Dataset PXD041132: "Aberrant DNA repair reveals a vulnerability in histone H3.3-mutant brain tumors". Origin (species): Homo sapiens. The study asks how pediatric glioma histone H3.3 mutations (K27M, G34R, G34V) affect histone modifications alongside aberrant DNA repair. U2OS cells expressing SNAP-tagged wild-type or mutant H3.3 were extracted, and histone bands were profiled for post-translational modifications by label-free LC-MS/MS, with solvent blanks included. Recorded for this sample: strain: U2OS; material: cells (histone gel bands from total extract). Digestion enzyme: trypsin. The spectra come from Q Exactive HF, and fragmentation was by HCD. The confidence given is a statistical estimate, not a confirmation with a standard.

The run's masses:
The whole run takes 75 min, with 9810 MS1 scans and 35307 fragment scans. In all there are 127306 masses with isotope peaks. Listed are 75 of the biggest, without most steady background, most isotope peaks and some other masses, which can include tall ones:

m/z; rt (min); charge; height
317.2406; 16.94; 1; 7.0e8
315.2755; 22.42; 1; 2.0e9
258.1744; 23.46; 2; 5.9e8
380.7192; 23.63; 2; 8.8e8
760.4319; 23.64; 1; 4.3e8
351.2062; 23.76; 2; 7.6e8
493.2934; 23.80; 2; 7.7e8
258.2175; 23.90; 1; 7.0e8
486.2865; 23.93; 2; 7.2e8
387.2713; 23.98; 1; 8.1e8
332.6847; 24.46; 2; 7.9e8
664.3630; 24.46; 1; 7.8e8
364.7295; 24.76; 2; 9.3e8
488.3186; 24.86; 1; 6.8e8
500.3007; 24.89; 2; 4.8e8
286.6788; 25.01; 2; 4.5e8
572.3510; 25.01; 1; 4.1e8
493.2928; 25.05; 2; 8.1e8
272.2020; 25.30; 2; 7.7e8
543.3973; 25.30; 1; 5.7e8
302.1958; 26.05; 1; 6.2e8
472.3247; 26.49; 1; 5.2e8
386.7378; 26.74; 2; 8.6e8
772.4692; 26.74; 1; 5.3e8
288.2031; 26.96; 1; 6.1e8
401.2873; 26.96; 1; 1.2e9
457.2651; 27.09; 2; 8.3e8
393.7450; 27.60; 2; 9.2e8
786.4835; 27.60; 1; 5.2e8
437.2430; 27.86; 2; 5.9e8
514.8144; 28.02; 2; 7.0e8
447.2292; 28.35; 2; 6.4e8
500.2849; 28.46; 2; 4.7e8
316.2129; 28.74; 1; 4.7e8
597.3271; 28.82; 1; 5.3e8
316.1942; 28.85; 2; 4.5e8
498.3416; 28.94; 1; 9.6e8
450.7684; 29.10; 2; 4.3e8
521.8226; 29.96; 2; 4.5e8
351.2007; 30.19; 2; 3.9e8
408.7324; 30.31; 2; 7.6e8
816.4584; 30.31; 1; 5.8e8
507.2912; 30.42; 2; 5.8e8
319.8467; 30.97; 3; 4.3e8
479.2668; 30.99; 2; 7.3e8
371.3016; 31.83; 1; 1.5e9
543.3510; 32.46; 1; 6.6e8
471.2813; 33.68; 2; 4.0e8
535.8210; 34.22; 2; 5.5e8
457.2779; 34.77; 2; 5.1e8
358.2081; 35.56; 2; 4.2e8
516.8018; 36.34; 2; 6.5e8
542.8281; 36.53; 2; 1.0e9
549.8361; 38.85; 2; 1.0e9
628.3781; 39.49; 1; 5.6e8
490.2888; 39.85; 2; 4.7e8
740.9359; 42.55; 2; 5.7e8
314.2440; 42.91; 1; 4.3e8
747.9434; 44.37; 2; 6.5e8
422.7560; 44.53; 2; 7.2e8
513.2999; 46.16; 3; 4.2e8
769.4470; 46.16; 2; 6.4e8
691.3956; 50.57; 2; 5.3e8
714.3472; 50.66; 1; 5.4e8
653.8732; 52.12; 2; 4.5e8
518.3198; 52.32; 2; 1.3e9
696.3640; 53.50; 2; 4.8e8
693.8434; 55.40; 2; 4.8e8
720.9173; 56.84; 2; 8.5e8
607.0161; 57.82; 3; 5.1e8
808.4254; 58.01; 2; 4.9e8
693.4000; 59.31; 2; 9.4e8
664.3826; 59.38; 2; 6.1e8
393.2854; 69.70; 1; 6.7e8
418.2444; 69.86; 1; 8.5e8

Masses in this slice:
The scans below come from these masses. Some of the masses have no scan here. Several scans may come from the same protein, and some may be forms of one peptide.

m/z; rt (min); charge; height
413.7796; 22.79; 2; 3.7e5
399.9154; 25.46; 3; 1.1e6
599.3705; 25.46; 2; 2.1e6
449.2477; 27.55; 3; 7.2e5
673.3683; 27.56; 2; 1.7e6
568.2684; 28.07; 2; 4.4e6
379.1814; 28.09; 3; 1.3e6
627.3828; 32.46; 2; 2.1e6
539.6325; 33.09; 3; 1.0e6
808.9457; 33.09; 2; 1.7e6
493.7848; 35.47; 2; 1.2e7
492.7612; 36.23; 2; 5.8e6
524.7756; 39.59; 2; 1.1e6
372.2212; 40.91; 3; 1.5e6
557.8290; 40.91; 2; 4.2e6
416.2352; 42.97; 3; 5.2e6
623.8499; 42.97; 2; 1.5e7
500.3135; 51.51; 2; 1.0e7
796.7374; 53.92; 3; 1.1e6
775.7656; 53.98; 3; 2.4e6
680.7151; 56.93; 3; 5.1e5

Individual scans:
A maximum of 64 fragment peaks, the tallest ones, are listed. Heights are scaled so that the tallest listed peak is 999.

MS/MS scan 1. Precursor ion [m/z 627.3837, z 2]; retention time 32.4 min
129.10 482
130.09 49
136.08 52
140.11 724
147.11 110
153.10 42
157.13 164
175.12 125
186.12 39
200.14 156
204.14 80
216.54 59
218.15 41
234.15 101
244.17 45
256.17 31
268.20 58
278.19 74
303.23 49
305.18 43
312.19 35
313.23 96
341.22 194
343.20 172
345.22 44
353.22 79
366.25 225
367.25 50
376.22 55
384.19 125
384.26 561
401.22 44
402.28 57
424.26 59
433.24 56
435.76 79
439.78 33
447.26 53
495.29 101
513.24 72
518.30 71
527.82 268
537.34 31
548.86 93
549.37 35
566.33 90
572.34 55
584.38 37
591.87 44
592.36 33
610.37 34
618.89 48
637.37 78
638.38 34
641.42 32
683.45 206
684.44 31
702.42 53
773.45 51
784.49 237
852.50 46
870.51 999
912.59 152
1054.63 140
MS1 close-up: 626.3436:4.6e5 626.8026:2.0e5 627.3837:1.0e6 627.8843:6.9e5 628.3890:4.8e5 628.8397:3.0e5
Ions assigned: 147.11 y(1) +K | 234.15 y(2) +S | 305.18 y(3) +A | 376.22 y(4) +A | 447.26 y(5) +A | 518.30 y(6) +A | 702.42 y(7) +K(prop) | 773.45 y(8) +A | 870.51 y(9) +P | 435.76 y(9) 2+ | 1054.63 y(10) +K(prop) | 527.82 y(10) 2+ | 591.87 y(11) 2+ +K | 200.14 b(2) +AK | 384.26 b(3) +K(prop) | 439.78 b(8) 2+ | 129.10 y(1)-H2O | 130.09 y(1)-NH3 | 343.20 y(7)-NH3 2+ | 852.50 y(9)-H2O | 366.25 b(3)-H2O | 256.17 int. AK(prop) | 313.23 int. KK(prop) | 353.22 int. K(prop)PA | 424.26 int. PAK(prop)A | 495.29 int. PAK(prop)AA | 537.34 int. K(prop)PAK(prop) | 566.33 int. PAK(prop)AAA
Candidate: AKK(prop)PAK(prop)AAAASK - good

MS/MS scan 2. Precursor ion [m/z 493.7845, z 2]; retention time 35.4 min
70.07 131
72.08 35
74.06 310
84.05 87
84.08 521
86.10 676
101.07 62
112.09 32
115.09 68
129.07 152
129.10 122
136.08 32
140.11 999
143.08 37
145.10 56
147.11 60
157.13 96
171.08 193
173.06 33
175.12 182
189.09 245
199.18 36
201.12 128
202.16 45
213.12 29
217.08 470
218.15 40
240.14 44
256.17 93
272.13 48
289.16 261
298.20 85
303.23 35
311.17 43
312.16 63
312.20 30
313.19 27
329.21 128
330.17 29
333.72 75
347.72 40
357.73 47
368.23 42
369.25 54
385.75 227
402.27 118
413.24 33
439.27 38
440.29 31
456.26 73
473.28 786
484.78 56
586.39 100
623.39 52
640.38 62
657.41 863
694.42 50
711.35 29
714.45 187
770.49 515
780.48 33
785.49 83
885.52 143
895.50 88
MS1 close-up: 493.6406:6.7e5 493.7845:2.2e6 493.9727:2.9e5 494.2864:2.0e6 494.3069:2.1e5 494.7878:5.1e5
Ions assigned: 175.12 y(1) +R | 289.16 y(2) +N | 473.28 y(3) +K(prop) | 657.41 y(4) +K(prop) | 329.21 y(4) 2+ | 770.49 y(5) +L | 385.75 y(5) 2+ | 885.52 y(6) +D | 217.08 b(2) +TD | 330.17 b(3) +L | 272.13 y(2)-NH3 | 456.26 y(3)-NH3 | 640.38 y(4)-NH3 | 312.16 b(3)-H2O | 74.06 a(1) | 189.09 a(2) | 484.78 p-H2O 2+ | 369.25 int. K(prop)K(prop) | 86.10 imm L/I | 112.09 imm R-NH3
Candidate: TDLK(prop)K(prop)NR - good

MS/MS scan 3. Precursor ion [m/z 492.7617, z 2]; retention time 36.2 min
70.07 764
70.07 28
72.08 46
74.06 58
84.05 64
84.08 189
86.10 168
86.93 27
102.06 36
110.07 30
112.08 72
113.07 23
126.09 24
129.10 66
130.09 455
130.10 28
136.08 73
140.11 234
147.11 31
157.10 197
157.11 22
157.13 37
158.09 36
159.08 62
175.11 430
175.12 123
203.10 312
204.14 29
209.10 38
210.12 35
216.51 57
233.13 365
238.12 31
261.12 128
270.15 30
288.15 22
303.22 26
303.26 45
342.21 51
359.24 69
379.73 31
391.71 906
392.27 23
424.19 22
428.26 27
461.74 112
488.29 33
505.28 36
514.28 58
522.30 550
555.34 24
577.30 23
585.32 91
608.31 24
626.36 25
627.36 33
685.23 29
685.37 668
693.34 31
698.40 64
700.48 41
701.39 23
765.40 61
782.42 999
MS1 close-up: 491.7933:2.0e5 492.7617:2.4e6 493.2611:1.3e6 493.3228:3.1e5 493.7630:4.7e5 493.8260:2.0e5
Ions assigned: 175.12 y(1) +R | 359.24 y(2) +K(prop) | 522.30 y(3) +Y | 685.37 y(4) +Y | 782.42 y(5) +P | 391.71 y(5) 2+ | 203.10 b(2) +TT | 157.11 y(1)-H2O | 158.09 y(1)-NH3 | 342.21 y(2)-NH3 | 505.28 y(3)-NH3 | 765.40 y(5)-NH3 | 74.06 a(1) | 175.11 a(2) | 233.13 int. PY-CO | 261.12 int. PY | 424.19 int. PYY | 608.31 int. PYYK(prop) | 70.07 imm P | 136.08 imm Y
Candidate: TTPYYK(prop)R - good

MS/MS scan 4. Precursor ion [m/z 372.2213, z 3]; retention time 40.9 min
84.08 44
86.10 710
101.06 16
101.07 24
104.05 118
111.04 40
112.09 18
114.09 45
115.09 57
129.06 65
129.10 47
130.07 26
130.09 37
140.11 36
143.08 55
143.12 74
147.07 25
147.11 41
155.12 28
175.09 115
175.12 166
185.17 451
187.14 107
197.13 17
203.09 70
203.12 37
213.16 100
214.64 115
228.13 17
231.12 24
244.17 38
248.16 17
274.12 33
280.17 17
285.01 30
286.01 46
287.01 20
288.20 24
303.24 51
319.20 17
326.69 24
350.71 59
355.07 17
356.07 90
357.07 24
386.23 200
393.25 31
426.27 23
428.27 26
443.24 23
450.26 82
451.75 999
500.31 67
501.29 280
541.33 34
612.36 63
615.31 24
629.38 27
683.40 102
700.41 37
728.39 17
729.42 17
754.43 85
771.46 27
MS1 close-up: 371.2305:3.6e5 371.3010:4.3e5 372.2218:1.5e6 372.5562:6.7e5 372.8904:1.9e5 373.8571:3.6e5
Ions assigned: 175.12 y(1) +R | 288.20 y(2) +L | 350.71 y(6) 2+ | 771.46 y(7) +A | 386.23 y(7) 2+ | 451.75 y(8) 2+ +M | 501.29 y(9) 2+ +V | 213.16 b(2) +LV | 541.33 y(4)-NH3 | 612.36 y(5)-NH3 | 683.40 y(6)-NH3 | 754.43 y(7)-NH3 | 443.24 y(8)-NH3 2+ | 185.17 a(2) | 115.09 int. AA-CO | 143.08 int. AA | 175.09 int. MA-CO | 203.09 int. MA | 203.12 int. VM-CO | 231.12 int. VM | 274.12 int. MAA | 86.10 imm L/I | 104.05 imm M | 112.09 imm R-NH3
Candidate: LVMAAANRLR - firm

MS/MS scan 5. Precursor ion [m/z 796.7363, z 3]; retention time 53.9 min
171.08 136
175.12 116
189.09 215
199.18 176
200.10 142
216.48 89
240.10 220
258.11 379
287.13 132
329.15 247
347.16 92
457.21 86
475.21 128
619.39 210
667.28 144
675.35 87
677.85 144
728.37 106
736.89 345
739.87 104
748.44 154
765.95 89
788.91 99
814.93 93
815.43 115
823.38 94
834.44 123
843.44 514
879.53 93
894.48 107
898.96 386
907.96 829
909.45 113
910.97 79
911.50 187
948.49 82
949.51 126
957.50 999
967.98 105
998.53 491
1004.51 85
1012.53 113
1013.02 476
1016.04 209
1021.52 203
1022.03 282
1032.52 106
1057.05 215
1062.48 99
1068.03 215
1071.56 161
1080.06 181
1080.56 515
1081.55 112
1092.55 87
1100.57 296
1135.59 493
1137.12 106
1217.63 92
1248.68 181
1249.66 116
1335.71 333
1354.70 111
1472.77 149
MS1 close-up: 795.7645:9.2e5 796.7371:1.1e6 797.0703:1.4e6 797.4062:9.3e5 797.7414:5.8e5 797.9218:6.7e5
Ions assigned: 619.39 y(4) | 748.44 y(5) +E | 911.50 y(6) +Y | 998.53 y(7) +S | 1135.59 y(8) +H | 1248.68 y(9) +L | 1335.71 y(10) +S | 1472.77 y(11) +H | 736.89 y(11) 2+ | 814.93 y(13) 2+ +GV | 843.44 y(14) 2+ +G | 907.96 y(15) 2+ +E | 957.50 y(16) 2+ +V | 1021.52 y(17) 2+ +Q | 1057.05 y(18) 2+ +A | 1100.57 y(19) 2+ +S | 189.09 b(2) +TS | 347.16 b(4) +SA | 475.21 b(5) +Q | 728.37 y(11)-NH3 2+ | 834.44 y(14)-H2O 2+ | 898.96 y(15)-H2O 2+ | 948.49 y(16)-H2O 2+ | 1012.53 y(17)-H2O 2+ | 1013.02 y(17)-NH3 2+ | 171.08 b(2)-H2O | 258.11 b(3)-H2O | 329.15 b(4)-H2O | 457.21 b(5)-H2O | 200.10 int. AQ | 287.13 int. SAQ | 815.43 y(13) 2+ 13C | 1022.03 y(17) 2+ 13C
Candidate: TSSAQVEGGVHSLHSYEK(prop)RLF - good

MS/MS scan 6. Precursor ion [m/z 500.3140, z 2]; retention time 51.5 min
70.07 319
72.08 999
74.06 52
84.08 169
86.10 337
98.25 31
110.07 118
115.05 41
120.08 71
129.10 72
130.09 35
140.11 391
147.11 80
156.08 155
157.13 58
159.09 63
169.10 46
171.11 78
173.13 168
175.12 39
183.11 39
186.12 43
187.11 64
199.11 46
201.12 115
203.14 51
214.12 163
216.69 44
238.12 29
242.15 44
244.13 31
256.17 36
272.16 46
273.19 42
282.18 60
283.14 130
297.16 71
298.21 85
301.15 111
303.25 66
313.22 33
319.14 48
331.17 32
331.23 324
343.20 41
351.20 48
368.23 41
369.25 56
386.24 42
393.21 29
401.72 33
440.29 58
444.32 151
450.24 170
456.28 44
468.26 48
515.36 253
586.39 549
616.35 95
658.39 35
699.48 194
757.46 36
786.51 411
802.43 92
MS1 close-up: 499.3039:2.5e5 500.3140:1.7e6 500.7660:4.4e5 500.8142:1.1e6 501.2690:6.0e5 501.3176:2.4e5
Ions assigned: 147.11 y(1) +K | 331.23 y(2) +K(prop) | 444.32 y(3) +L | 515.36 y(4) +A | 586.39 y(5) +A | 699.48 y(6) +L | 786.51 y(7) +S | 115.05 b(2) +GG | 214.12 b(3) +V | 301.15 b(4) +S | 129.10 y(1)-H2O | 130.09 y(1)-NH3 | 313.22 y(2)-H2O | 283.14 b(4)-H2O | 186.12 a(3) | 169.10 int. VS-H2O | 173.13 int. SL-CO | 183.11 int. SL-H2O | 187.11 int. VS | 201.12 int. SL | 244.13 int. GVS | 256.17 int. LAA | 272.16 int. SLA | 298.21 int. LK(prop) | 343.20 int. SLAA | 369.25 int. ALK(prop) | 440.29 int. AALK(prop) | 72.08 imm V | 84.08 imm K-NH3 | 86.10 imm L/I
Candidate: GGVSLAALK(prop)K - good

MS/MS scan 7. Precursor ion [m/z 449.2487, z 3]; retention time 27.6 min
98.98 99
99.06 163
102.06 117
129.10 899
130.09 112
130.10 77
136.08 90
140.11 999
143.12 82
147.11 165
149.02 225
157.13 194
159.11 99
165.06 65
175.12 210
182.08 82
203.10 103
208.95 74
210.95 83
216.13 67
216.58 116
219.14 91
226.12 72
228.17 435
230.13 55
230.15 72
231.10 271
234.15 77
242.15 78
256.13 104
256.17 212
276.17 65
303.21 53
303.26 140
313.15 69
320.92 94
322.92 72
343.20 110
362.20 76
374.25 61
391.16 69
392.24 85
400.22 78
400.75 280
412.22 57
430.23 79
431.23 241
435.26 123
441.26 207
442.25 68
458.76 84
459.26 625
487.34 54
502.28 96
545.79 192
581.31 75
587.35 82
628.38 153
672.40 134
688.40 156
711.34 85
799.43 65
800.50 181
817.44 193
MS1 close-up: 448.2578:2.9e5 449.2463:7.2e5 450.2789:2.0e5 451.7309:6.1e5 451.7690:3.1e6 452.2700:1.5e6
Ions assigned: 147.11 y(1) +K | 234.15 y(2) +S | 362.20 y(4) +GA | 459.26 y(5) +P | 230.13 y(5) 2+ | 587.35 y(6) +K | 688.40 y(7) +T | 817.44 y(8) +E | 458.76 y(9) 2+ +V | 502.28 y(10) 2+ +S | 545.79 y(11) 2+ +S | 581.31 y(12) 2+ +A | 256.17 b(2) +K(prop)A | 343.20 b(3) +S | 430.23 b(4) +S | 129.10 y(1)-H2O | 130.09 y(1)-NH3 | 216.13 y(2)-H2O | 799.43 y(8)-H2O | 400.22 y(8)-H2O 2+ | 412.22 b(4)-H2O | 157.13 a(1) | 228.17 a(2) | 226.12 int. PGA | 313.15 int. PGAS | 102.06 imm E
Candidate: K(prop)ASSVETKPGASK - good

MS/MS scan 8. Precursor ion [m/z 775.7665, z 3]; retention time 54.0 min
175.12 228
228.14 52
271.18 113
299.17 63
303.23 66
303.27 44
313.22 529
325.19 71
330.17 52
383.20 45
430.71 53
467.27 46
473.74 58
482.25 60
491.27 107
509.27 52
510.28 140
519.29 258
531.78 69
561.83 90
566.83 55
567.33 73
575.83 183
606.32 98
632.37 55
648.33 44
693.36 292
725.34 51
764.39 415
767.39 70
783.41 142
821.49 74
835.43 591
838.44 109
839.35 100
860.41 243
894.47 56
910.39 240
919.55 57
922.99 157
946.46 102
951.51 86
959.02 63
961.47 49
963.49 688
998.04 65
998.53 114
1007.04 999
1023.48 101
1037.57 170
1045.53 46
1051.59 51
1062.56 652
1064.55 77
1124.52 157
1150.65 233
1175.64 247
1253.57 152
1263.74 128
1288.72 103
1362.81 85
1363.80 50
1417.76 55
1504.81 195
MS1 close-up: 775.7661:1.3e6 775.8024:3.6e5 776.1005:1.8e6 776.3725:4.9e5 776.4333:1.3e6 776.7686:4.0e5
Ions assigned: 175.12 y(1) +R | 519.29 y(4) +SKE | 606.32 y(5) +S | 693.36 y(6) +S | 764.39 y(7) +A | 835.43 y(8) +A | 963.49 y(9) +Q | 482.25 y(9) 2+ | 1062.56 y(10) +V | 531.78 y(10) 2+ | 1175.64 y(11) +I | 1288.72 y(12) +L | 1417.76 y(13) +E | 1504.81 y(14) +S | 894.47 y(17) 2+ +PSV | 922.99 y(18) 2+ +G | 1007.04 y(20) 2+ +PA | 313.22 b(2) +KK(prop) | 821.49 b(8) | 1037.57 b(10) +SE | 1150.65 b(11) +L | 575.83 b(11) 2+ | 1263.74 b(12) +I | 632.37 b(12) 2+ | 1362.81 b(13) +V | 946.46 y(9)-NH3 | 473.74 y(9)-NH3 2+ | 1045.53 y(10)-NH3 | 998.04 y(20)-H2O 2+ | 998.53 y(20)-NH3 2+ | 510.28 b(10)-H2O 2+ | 566.83 b(11)-H2O 2+ | 228.14 int. VQ | 299.17 int. VQA | 330.17 int. SEL | 509.27 int. PAGPSV | 567.33 b(11)-H2O 2+ 13C
Candidate: KK(prop)PAGPSVSELIVQAASSSKER - tentative; or K(prop)KPAGPSVSELIVQAASSSKER - tentative; or (prop)-KKPAGPSVSELIVQAASSSKER - speculative

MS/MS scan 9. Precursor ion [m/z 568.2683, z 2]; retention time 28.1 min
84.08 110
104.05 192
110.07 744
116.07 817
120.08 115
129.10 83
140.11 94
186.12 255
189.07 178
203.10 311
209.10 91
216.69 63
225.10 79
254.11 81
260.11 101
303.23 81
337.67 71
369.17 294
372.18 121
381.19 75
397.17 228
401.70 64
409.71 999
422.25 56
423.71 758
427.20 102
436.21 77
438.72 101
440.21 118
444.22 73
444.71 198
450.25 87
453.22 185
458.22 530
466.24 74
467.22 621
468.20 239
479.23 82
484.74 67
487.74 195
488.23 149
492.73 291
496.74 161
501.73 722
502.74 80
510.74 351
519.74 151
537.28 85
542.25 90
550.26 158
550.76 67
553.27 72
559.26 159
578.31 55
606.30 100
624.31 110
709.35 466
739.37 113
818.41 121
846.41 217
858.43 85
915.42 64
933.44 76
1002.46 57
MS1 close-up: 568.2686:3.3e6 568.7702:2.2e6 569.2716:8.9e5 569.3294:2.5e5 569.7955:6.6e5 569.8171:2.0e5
Ions assigned: 116.07 y(1) +P | 203.10 y(2) +S | 739.37 y(7) | 438.72 y(8) 2+ +H | 189.07 b(2) +MG | 260.11 b(3) +A | 397.17 b(4) +H | 468.20 b(5) +A | 709.35 b(7) +GK(prop) | 846.41 b(8) +H | 423.71 b(8) 2+ | 933.44 b(9) +S | 467.22 b(9) 2+ | 510.74 b(10) 2+ +S | 254.11 b(6)-H2O 2+ | 915.42 b(9)-H2O | 458.22 b(9)-H2O 2+ | 1002.46 b(10)-H2O | 501.73 b(10)-H2O 2+ | 369.17 a(4) | 440.21 a(5) | 818.41 a(8) | 559.26 p-H2O 2+ | 209.10 int. AH | 225.10 int. HS | 450.25 int. HAGK(prop) | 466.24 int. GK(prop)HS | 104.05 imm M | 110.07 imm H
Candidate: MGAHAGK(prop)HSSP - good

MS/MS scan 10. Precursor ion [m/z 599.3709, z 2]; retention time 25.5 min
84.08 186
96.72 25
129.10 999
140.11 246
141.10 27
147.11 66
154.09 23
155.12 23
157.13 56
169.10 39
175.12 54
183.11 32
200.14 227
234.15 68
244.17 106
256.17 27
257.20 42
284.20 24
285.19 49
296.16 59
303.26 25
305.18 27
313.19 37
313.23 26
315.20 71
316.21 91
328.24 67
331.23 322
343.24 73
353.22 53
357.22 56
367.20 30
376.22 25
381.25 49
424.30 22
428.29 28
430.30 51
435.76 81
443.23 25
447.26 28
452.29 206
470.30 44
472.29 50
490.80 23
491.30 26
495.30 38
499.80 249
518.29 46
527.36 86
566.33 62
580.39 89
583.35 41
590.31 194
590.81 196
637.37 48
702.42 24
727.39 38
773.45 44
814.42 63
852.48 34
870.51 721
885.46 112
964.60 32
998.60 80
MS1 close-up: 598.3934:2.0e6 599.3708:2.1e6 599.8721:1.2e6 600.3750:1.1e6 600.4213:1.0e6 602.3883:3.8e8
Relative to scan 1, this peptide measures about 56.03 Da lighter. Shared peaks include that scan's y(3), y(4), y(5), y(6), y(7), y(8), y(9) and y(9) 2+. Shifted by that mass, divided by the ion's charge: that scan's b(3) to 328.24, y(10) to 998.60, y(10) 2+ to 499.80.
Ions assigned: 147.11 y(1) +K | 234.15 y(2) +S | 305.18 y(3) +A | 376.22 y(4) +A | 447.26 y(5) +A | 518.29 y(6) +A | 702.42 y(7) +K(prop) | 773.45 y(8) +A | 870.51 y(9) +P | 435.76 y(9) 2+ | 998.60 y(10) +K | 499.80 y(10) 2+ | 200.14 b(2) +AK | 328.24 b(3) +K | 964.60 b(10) | 129.10 y(1)-H2O | 490.80 y(10)-H2O 2+ | 491.30 y(10)-NH3 2+ | 183.11 b(2)-NH3 | 353.22 int. PAK(prop) | 495.30 int. PAK(prop)AA | 566.33 int. PAK(prop)AAA | 84.08 imm K-NH3
Candidate: AKKPAK(prop)AAAASK - good

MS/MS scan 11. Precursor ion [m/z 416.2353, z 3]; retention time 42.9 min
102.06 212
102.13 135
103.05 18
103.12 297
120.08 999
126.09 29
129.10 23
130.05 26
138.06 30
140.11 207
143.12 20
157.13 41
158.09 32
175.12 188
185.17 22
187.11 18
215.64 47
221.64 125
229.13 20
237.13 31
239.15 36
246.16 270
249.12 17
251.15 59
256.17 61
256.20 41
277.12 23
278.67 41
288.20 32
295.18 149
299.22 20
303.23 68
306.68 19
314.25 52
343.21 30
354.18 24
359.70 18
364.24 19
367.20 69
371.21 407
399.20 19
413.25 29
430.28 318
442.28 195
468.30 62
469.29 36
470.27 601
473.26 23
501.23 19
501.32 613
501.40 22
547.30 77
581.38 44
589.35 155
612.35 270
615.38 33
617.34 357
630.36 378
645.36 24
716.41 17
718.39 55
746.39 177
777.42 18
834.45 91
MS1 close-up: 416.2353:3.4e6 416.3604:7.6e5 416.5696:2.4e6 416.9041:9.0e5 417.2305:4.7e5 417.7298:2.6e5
Ions assigned: 175.12 y(1) +R | 246.16 y(2) +A | 430.28 y(3) +K(prop) | 215.64 y(3) 2+ | 501.32 y(4) +A | 630.36 y(5) +E | 777.42 y(6) +F | 371.21 b(3) +VRD | 470.27 b(4) +V | 617.34 b(5) +F | 746.39 b(6) +E | 158.09 y(1)-NH3 | 229.13 y(2)-NH3 | 413.25 y(3)-NH3 | 612.35 y(5)-H2O | 306.68 y(5)-H2O 2+ | 239.15 b(2)-NH3 | 354.18 b(3)-NH3 | 343.21 a(3) | 442.28 a(4) | 589.35 a(5) | 718.39 a(6) | 249.12 int. FE-CO | 256.17 int. AK(prop) | 277.12 int. FE | 102.06 imm E | 120.08 imm F
Candidate: VRDVFEAK(prop)AR - good

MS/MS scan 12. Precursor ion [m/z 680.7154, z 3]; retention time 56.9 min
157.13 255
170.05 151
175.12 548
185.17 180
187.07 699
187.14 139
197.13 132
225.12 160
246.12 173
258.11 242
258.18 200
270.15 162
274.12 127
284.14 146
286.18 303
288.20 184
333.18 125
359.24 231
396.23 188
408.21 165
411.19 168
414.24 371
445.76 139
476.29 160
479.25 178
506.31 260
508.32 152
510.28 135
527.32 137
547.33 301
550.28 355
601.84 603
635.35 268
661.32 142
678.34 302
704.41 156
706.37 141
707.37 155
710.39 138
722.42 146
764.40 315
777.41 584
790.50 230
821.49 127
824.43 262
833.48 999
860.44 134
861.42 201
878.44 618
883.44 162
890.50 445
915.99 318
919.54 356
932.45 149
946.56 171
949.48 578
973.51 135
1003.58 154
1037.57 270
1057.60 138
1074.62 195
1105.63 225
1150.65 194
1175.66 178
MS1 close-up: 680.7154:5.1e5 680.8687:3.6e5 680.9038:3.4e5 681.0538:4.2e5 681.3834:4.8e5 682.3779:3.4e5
Ions assigned: 408.21 y(4) | 479.25 y(5) +A | 550.28 y(6) +A | 678.34 y(7) +Q | 777.41 y(8) +V | 890.50 y(9) +I | 445.76 y(9) 2+ | 1003.58 y(10) +L | 722.42 b(7) | 821.49 b(8) +V | 1037.57 b(10) +SE | 1150.65 b(11) +L | 661.32 y(7)-NH3 | 197.13 b(3)-NH3 2+ | 704.41 b(7)-H2O | 510.28 b(10)-H2O 2+ | 157.13 a(1)
Candidate: K(prop)KPAGPSVSELIVQAASSSK - speculative; or KK(prop)PAGPSVSELIVQAASSSK - speculative

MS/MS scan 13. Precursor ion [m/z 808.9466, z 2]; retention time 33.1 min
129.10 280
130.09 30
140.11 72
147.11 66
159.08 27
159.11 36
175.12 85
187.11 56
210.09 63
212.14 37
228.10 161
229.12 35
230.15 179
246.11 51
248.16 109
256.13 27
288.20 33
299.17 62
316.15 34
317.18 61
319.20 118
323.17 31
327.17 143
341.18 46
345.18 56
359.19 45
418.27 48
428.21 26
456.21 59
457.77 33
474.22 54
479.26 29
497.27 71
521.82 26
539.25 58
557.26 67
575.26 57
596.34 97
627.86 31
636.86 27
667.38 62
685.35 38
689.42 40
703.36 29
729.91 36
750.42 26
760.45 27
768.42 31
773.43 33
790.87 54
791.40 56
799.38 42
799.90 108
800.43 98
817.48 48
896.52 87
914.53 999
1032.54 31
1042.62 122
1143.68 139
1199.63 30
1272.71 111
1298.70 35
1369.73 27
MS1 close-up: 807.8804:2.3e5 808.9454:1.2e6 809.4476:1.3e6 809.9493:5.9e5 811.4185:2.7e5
Ions assigned: 147.11 y(1) +K | 248.16 y(2) +T | 319.20 y(3) +A | 418.27 y(4) +V | 689.42 y(6) +SK(prop) | 760.45 y(7) +A | 817.48 y(8) +G | 914.53 y(9) +P | 457.77 y(9) 2+ | 1042.62 y(10) +K | 521.82 y(10) 2+ | 1143.68 y(11) +T | 1272.71 y(12) +E | 636.86 y(12) 2+ | 729.91 y(14) 2+ +SV | 773.43 y(15) 2+ +S | 159.08 b(2) +AS | 246.11 b(3) +S | 345.18 b(4) +V | 474.22 b(5) +E | 575.26 b(6) +T | 703.36 b(7) +K | 1199.63 b(12) | 1298.70 b(13) +V | 1369.73 b(14) +A | 129.10 y(1)-H2O | 130.09 y(1)-NH3 | 230.15 y(2)-H2O | 896.52 y(9)-H2O | 627.86 y(12)-H2O 2+ | 228.10 b(3)-H2O | 327.17 b(4)-H2O | 456.21 b(5)-H2O | 557.26 b(6)-H2O | 685.35 b(7)-H2O | 317.18 a(4) | 159.11 int. SV-CO | 187.11 int. SV | 229.12 int. VE | 316.15 int. SVE | 341.18 int. ETK-H2O | 359.19 int. ETK | 497.27 int. PGASK(prop) | 596.34 int. PGASK(prop)V
Candidate: ASSVETKPGASK(prop)VATK - good

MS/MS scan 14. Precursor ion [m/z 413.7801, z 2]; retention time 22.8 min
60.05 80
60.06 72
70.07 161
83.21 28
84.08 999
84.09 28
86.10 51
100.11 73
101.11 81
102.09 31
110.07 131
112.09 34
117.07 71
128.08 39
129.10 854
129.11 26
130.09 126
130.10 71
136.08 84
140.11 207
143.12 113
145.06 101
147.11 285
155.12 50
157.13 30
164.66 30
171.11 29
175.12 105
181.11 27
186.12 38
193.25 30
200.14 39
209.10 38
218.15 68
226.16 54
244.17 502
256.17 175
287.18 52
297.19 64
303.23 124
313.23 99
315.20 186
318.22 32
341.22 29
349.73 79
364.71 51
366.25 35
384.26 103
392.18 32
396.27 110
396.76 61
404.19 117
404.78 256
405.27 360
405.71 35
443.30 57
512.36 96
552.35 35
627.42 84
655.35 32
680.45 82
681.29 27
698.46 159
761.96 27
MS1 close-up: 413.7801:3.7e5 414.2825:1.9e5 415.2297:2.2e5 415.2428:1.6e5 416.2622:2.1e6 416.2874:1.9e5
Ions assigned: 147.11 y(1) +K | 218.15 y(2) +A | 315.20 y(3) +P | 443.30 y(4) +K | 627.42 y(5) +K(prop) | 698.46 y(6) +A | 349.73 y(6) 2+ | 200.14 b(2) +KA | 384.26 b(3) +K(prop) | 512.36 b(4) +K | 680.45 b(6) +PA | 129.10 y(1)-H2O | 130.09 y(1)-NH3 | 297.19 y(3)-H2O | 341.22 y(6)-NH3 2+ | 366.25 b(3)-H2O | 101.11 a(1) | 404.78 p-H2O 2+ | 405.27 p-NH3 2+ | 70.07 imm P | 84.08 imm K-NH3
Candidate: KAK(prop)KPAK - good

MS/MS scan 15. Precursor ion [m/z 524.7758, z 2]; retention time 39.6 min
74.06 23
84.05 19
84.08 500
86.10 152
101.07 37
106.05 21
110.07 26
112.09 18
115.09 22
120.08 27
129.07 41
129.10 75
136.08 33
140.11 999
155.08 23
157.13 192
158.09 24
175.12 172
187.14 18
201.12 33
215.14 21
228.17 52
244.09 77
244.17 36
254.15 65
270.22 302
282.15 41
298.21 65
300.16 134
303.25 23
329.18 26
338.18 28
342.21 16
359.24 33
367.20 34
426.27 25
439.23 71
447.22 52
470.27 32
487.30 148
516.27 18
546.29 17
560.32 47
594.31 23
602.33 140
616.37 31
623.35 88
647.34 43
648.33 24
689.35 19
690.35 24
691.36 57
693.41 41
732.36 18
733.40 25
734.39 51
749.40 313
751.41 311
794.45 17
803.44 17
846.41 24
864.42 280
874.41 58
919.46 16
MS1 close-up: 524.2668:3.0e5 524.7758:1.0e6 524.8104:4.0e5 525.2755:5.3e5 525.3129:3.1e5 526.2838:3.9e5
Ions assigned: 175.12 y(1) +R | 359.24 y(2) +K(prop) | 487.30 y(3) +Q | 602.33 y(4) +D | 749.40 y(5) +F | 864.42 y(6) +D | 300.16 b(2) +K(prop)D | 447.22 b(3) +F | 158.09 y(1)-NH3 | 342.21 y(2)-NH3 | 470.27 y(3)-NH3 | 732.36 y(5)-NH3 | 846.41 y(6)-H2O | 282.15 b(2)-H2O | 157.13 a(1) | 84.05 imm Q-NH3 | 101.07 imm Q | 112.09 imm R-NH3 | 120.08 imm F
Candidate: K(prop)DFDQK(prop)R - good; or (prop)-KDFDQK(prop)R - speculative

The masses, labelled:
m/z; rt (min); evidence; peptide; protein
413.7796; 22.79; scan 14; KAK(prop)KPAK; H1-1
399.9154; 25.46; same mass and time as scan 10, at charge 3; AKKPAK(prop)AAAASK; H1-1
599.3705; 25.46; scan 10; AKKPAK(prop)AAAASK; H1-1
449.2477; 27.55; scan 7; K(prop)ASSVETKPGASK; H1-1
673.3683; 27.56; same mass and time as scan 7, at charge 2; K(prop)ASSVETKPGASK; H1-1
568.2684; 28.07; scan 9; MGAHAGK(prop)HSSP; RBM22
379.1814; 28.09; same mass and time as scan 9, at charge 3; MGAHAGK(prop)HSSP; RBM22
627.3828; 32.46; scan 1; AKK(prop)PAK(prop)AAAASK; H1-1
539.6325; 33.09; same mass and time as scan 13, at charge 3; ASSVETKPGASK(prop)VATK; H1-1
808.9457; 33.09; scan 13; ASSVETKPGASK(prop)VATK; H1-1
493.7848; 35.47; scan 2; TDLK(prop)K(prop)NR; IMPDH2 (or a close relative)
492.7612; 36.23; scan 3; TTPYYK(prop)R; RBM22
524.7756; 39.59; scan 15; K(prop)DFDQK(prop)R (site uncertain); RIOX2
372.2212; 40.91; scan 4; LVMAAANRLR; HADHB
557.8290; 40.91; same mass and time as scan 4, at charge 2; LVMAAANRLR; HADHB
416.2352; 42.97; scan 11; VRDVFEAK(prop)AR; IMPDH2
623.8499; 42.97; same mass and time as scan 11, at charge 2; VRDVFEAK(prop)AR; IMPDH2
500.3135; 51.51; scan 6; GGVSLAALK(prop)K; H1-1
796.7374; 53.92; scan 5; TSSAQVEGGVHSLHSYEK(prop)RLF; IMPDH2
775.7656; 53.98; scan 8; KK(prop)PAGPSVSELIVQAASSSKER (site uncertain); H1-1
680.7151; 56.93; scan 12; K(prop)KPAGPSVSELIVQAASSSK (only a guess); H1-1, if the peptide is right

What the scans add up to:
- Scans 1, 6, 7, 8, 10, 13 and 14: 6 peptides of Histone H1.1 (H1-1, Q02539). These scans cover residues 23-67 and 113-129 of its 215 residues. Scan 12 may belong here too.
- Scans 2, 5 and 11: 3 peptides of Inosine-5'-monophosphate dehydrogenase 2 (IMPDH2, P12268). These scans cover residues 127-136, 225-231 and 494-514 of its 514 residues. 1 of the peptides could also come from a close relative.
- Scans 3 and 9: 2 peptides of Pre-mRNA-splicing factor RBM22 (RBM22, Q9NW64). These scans cover residues 153-159 and 410-420 of its 420 residues.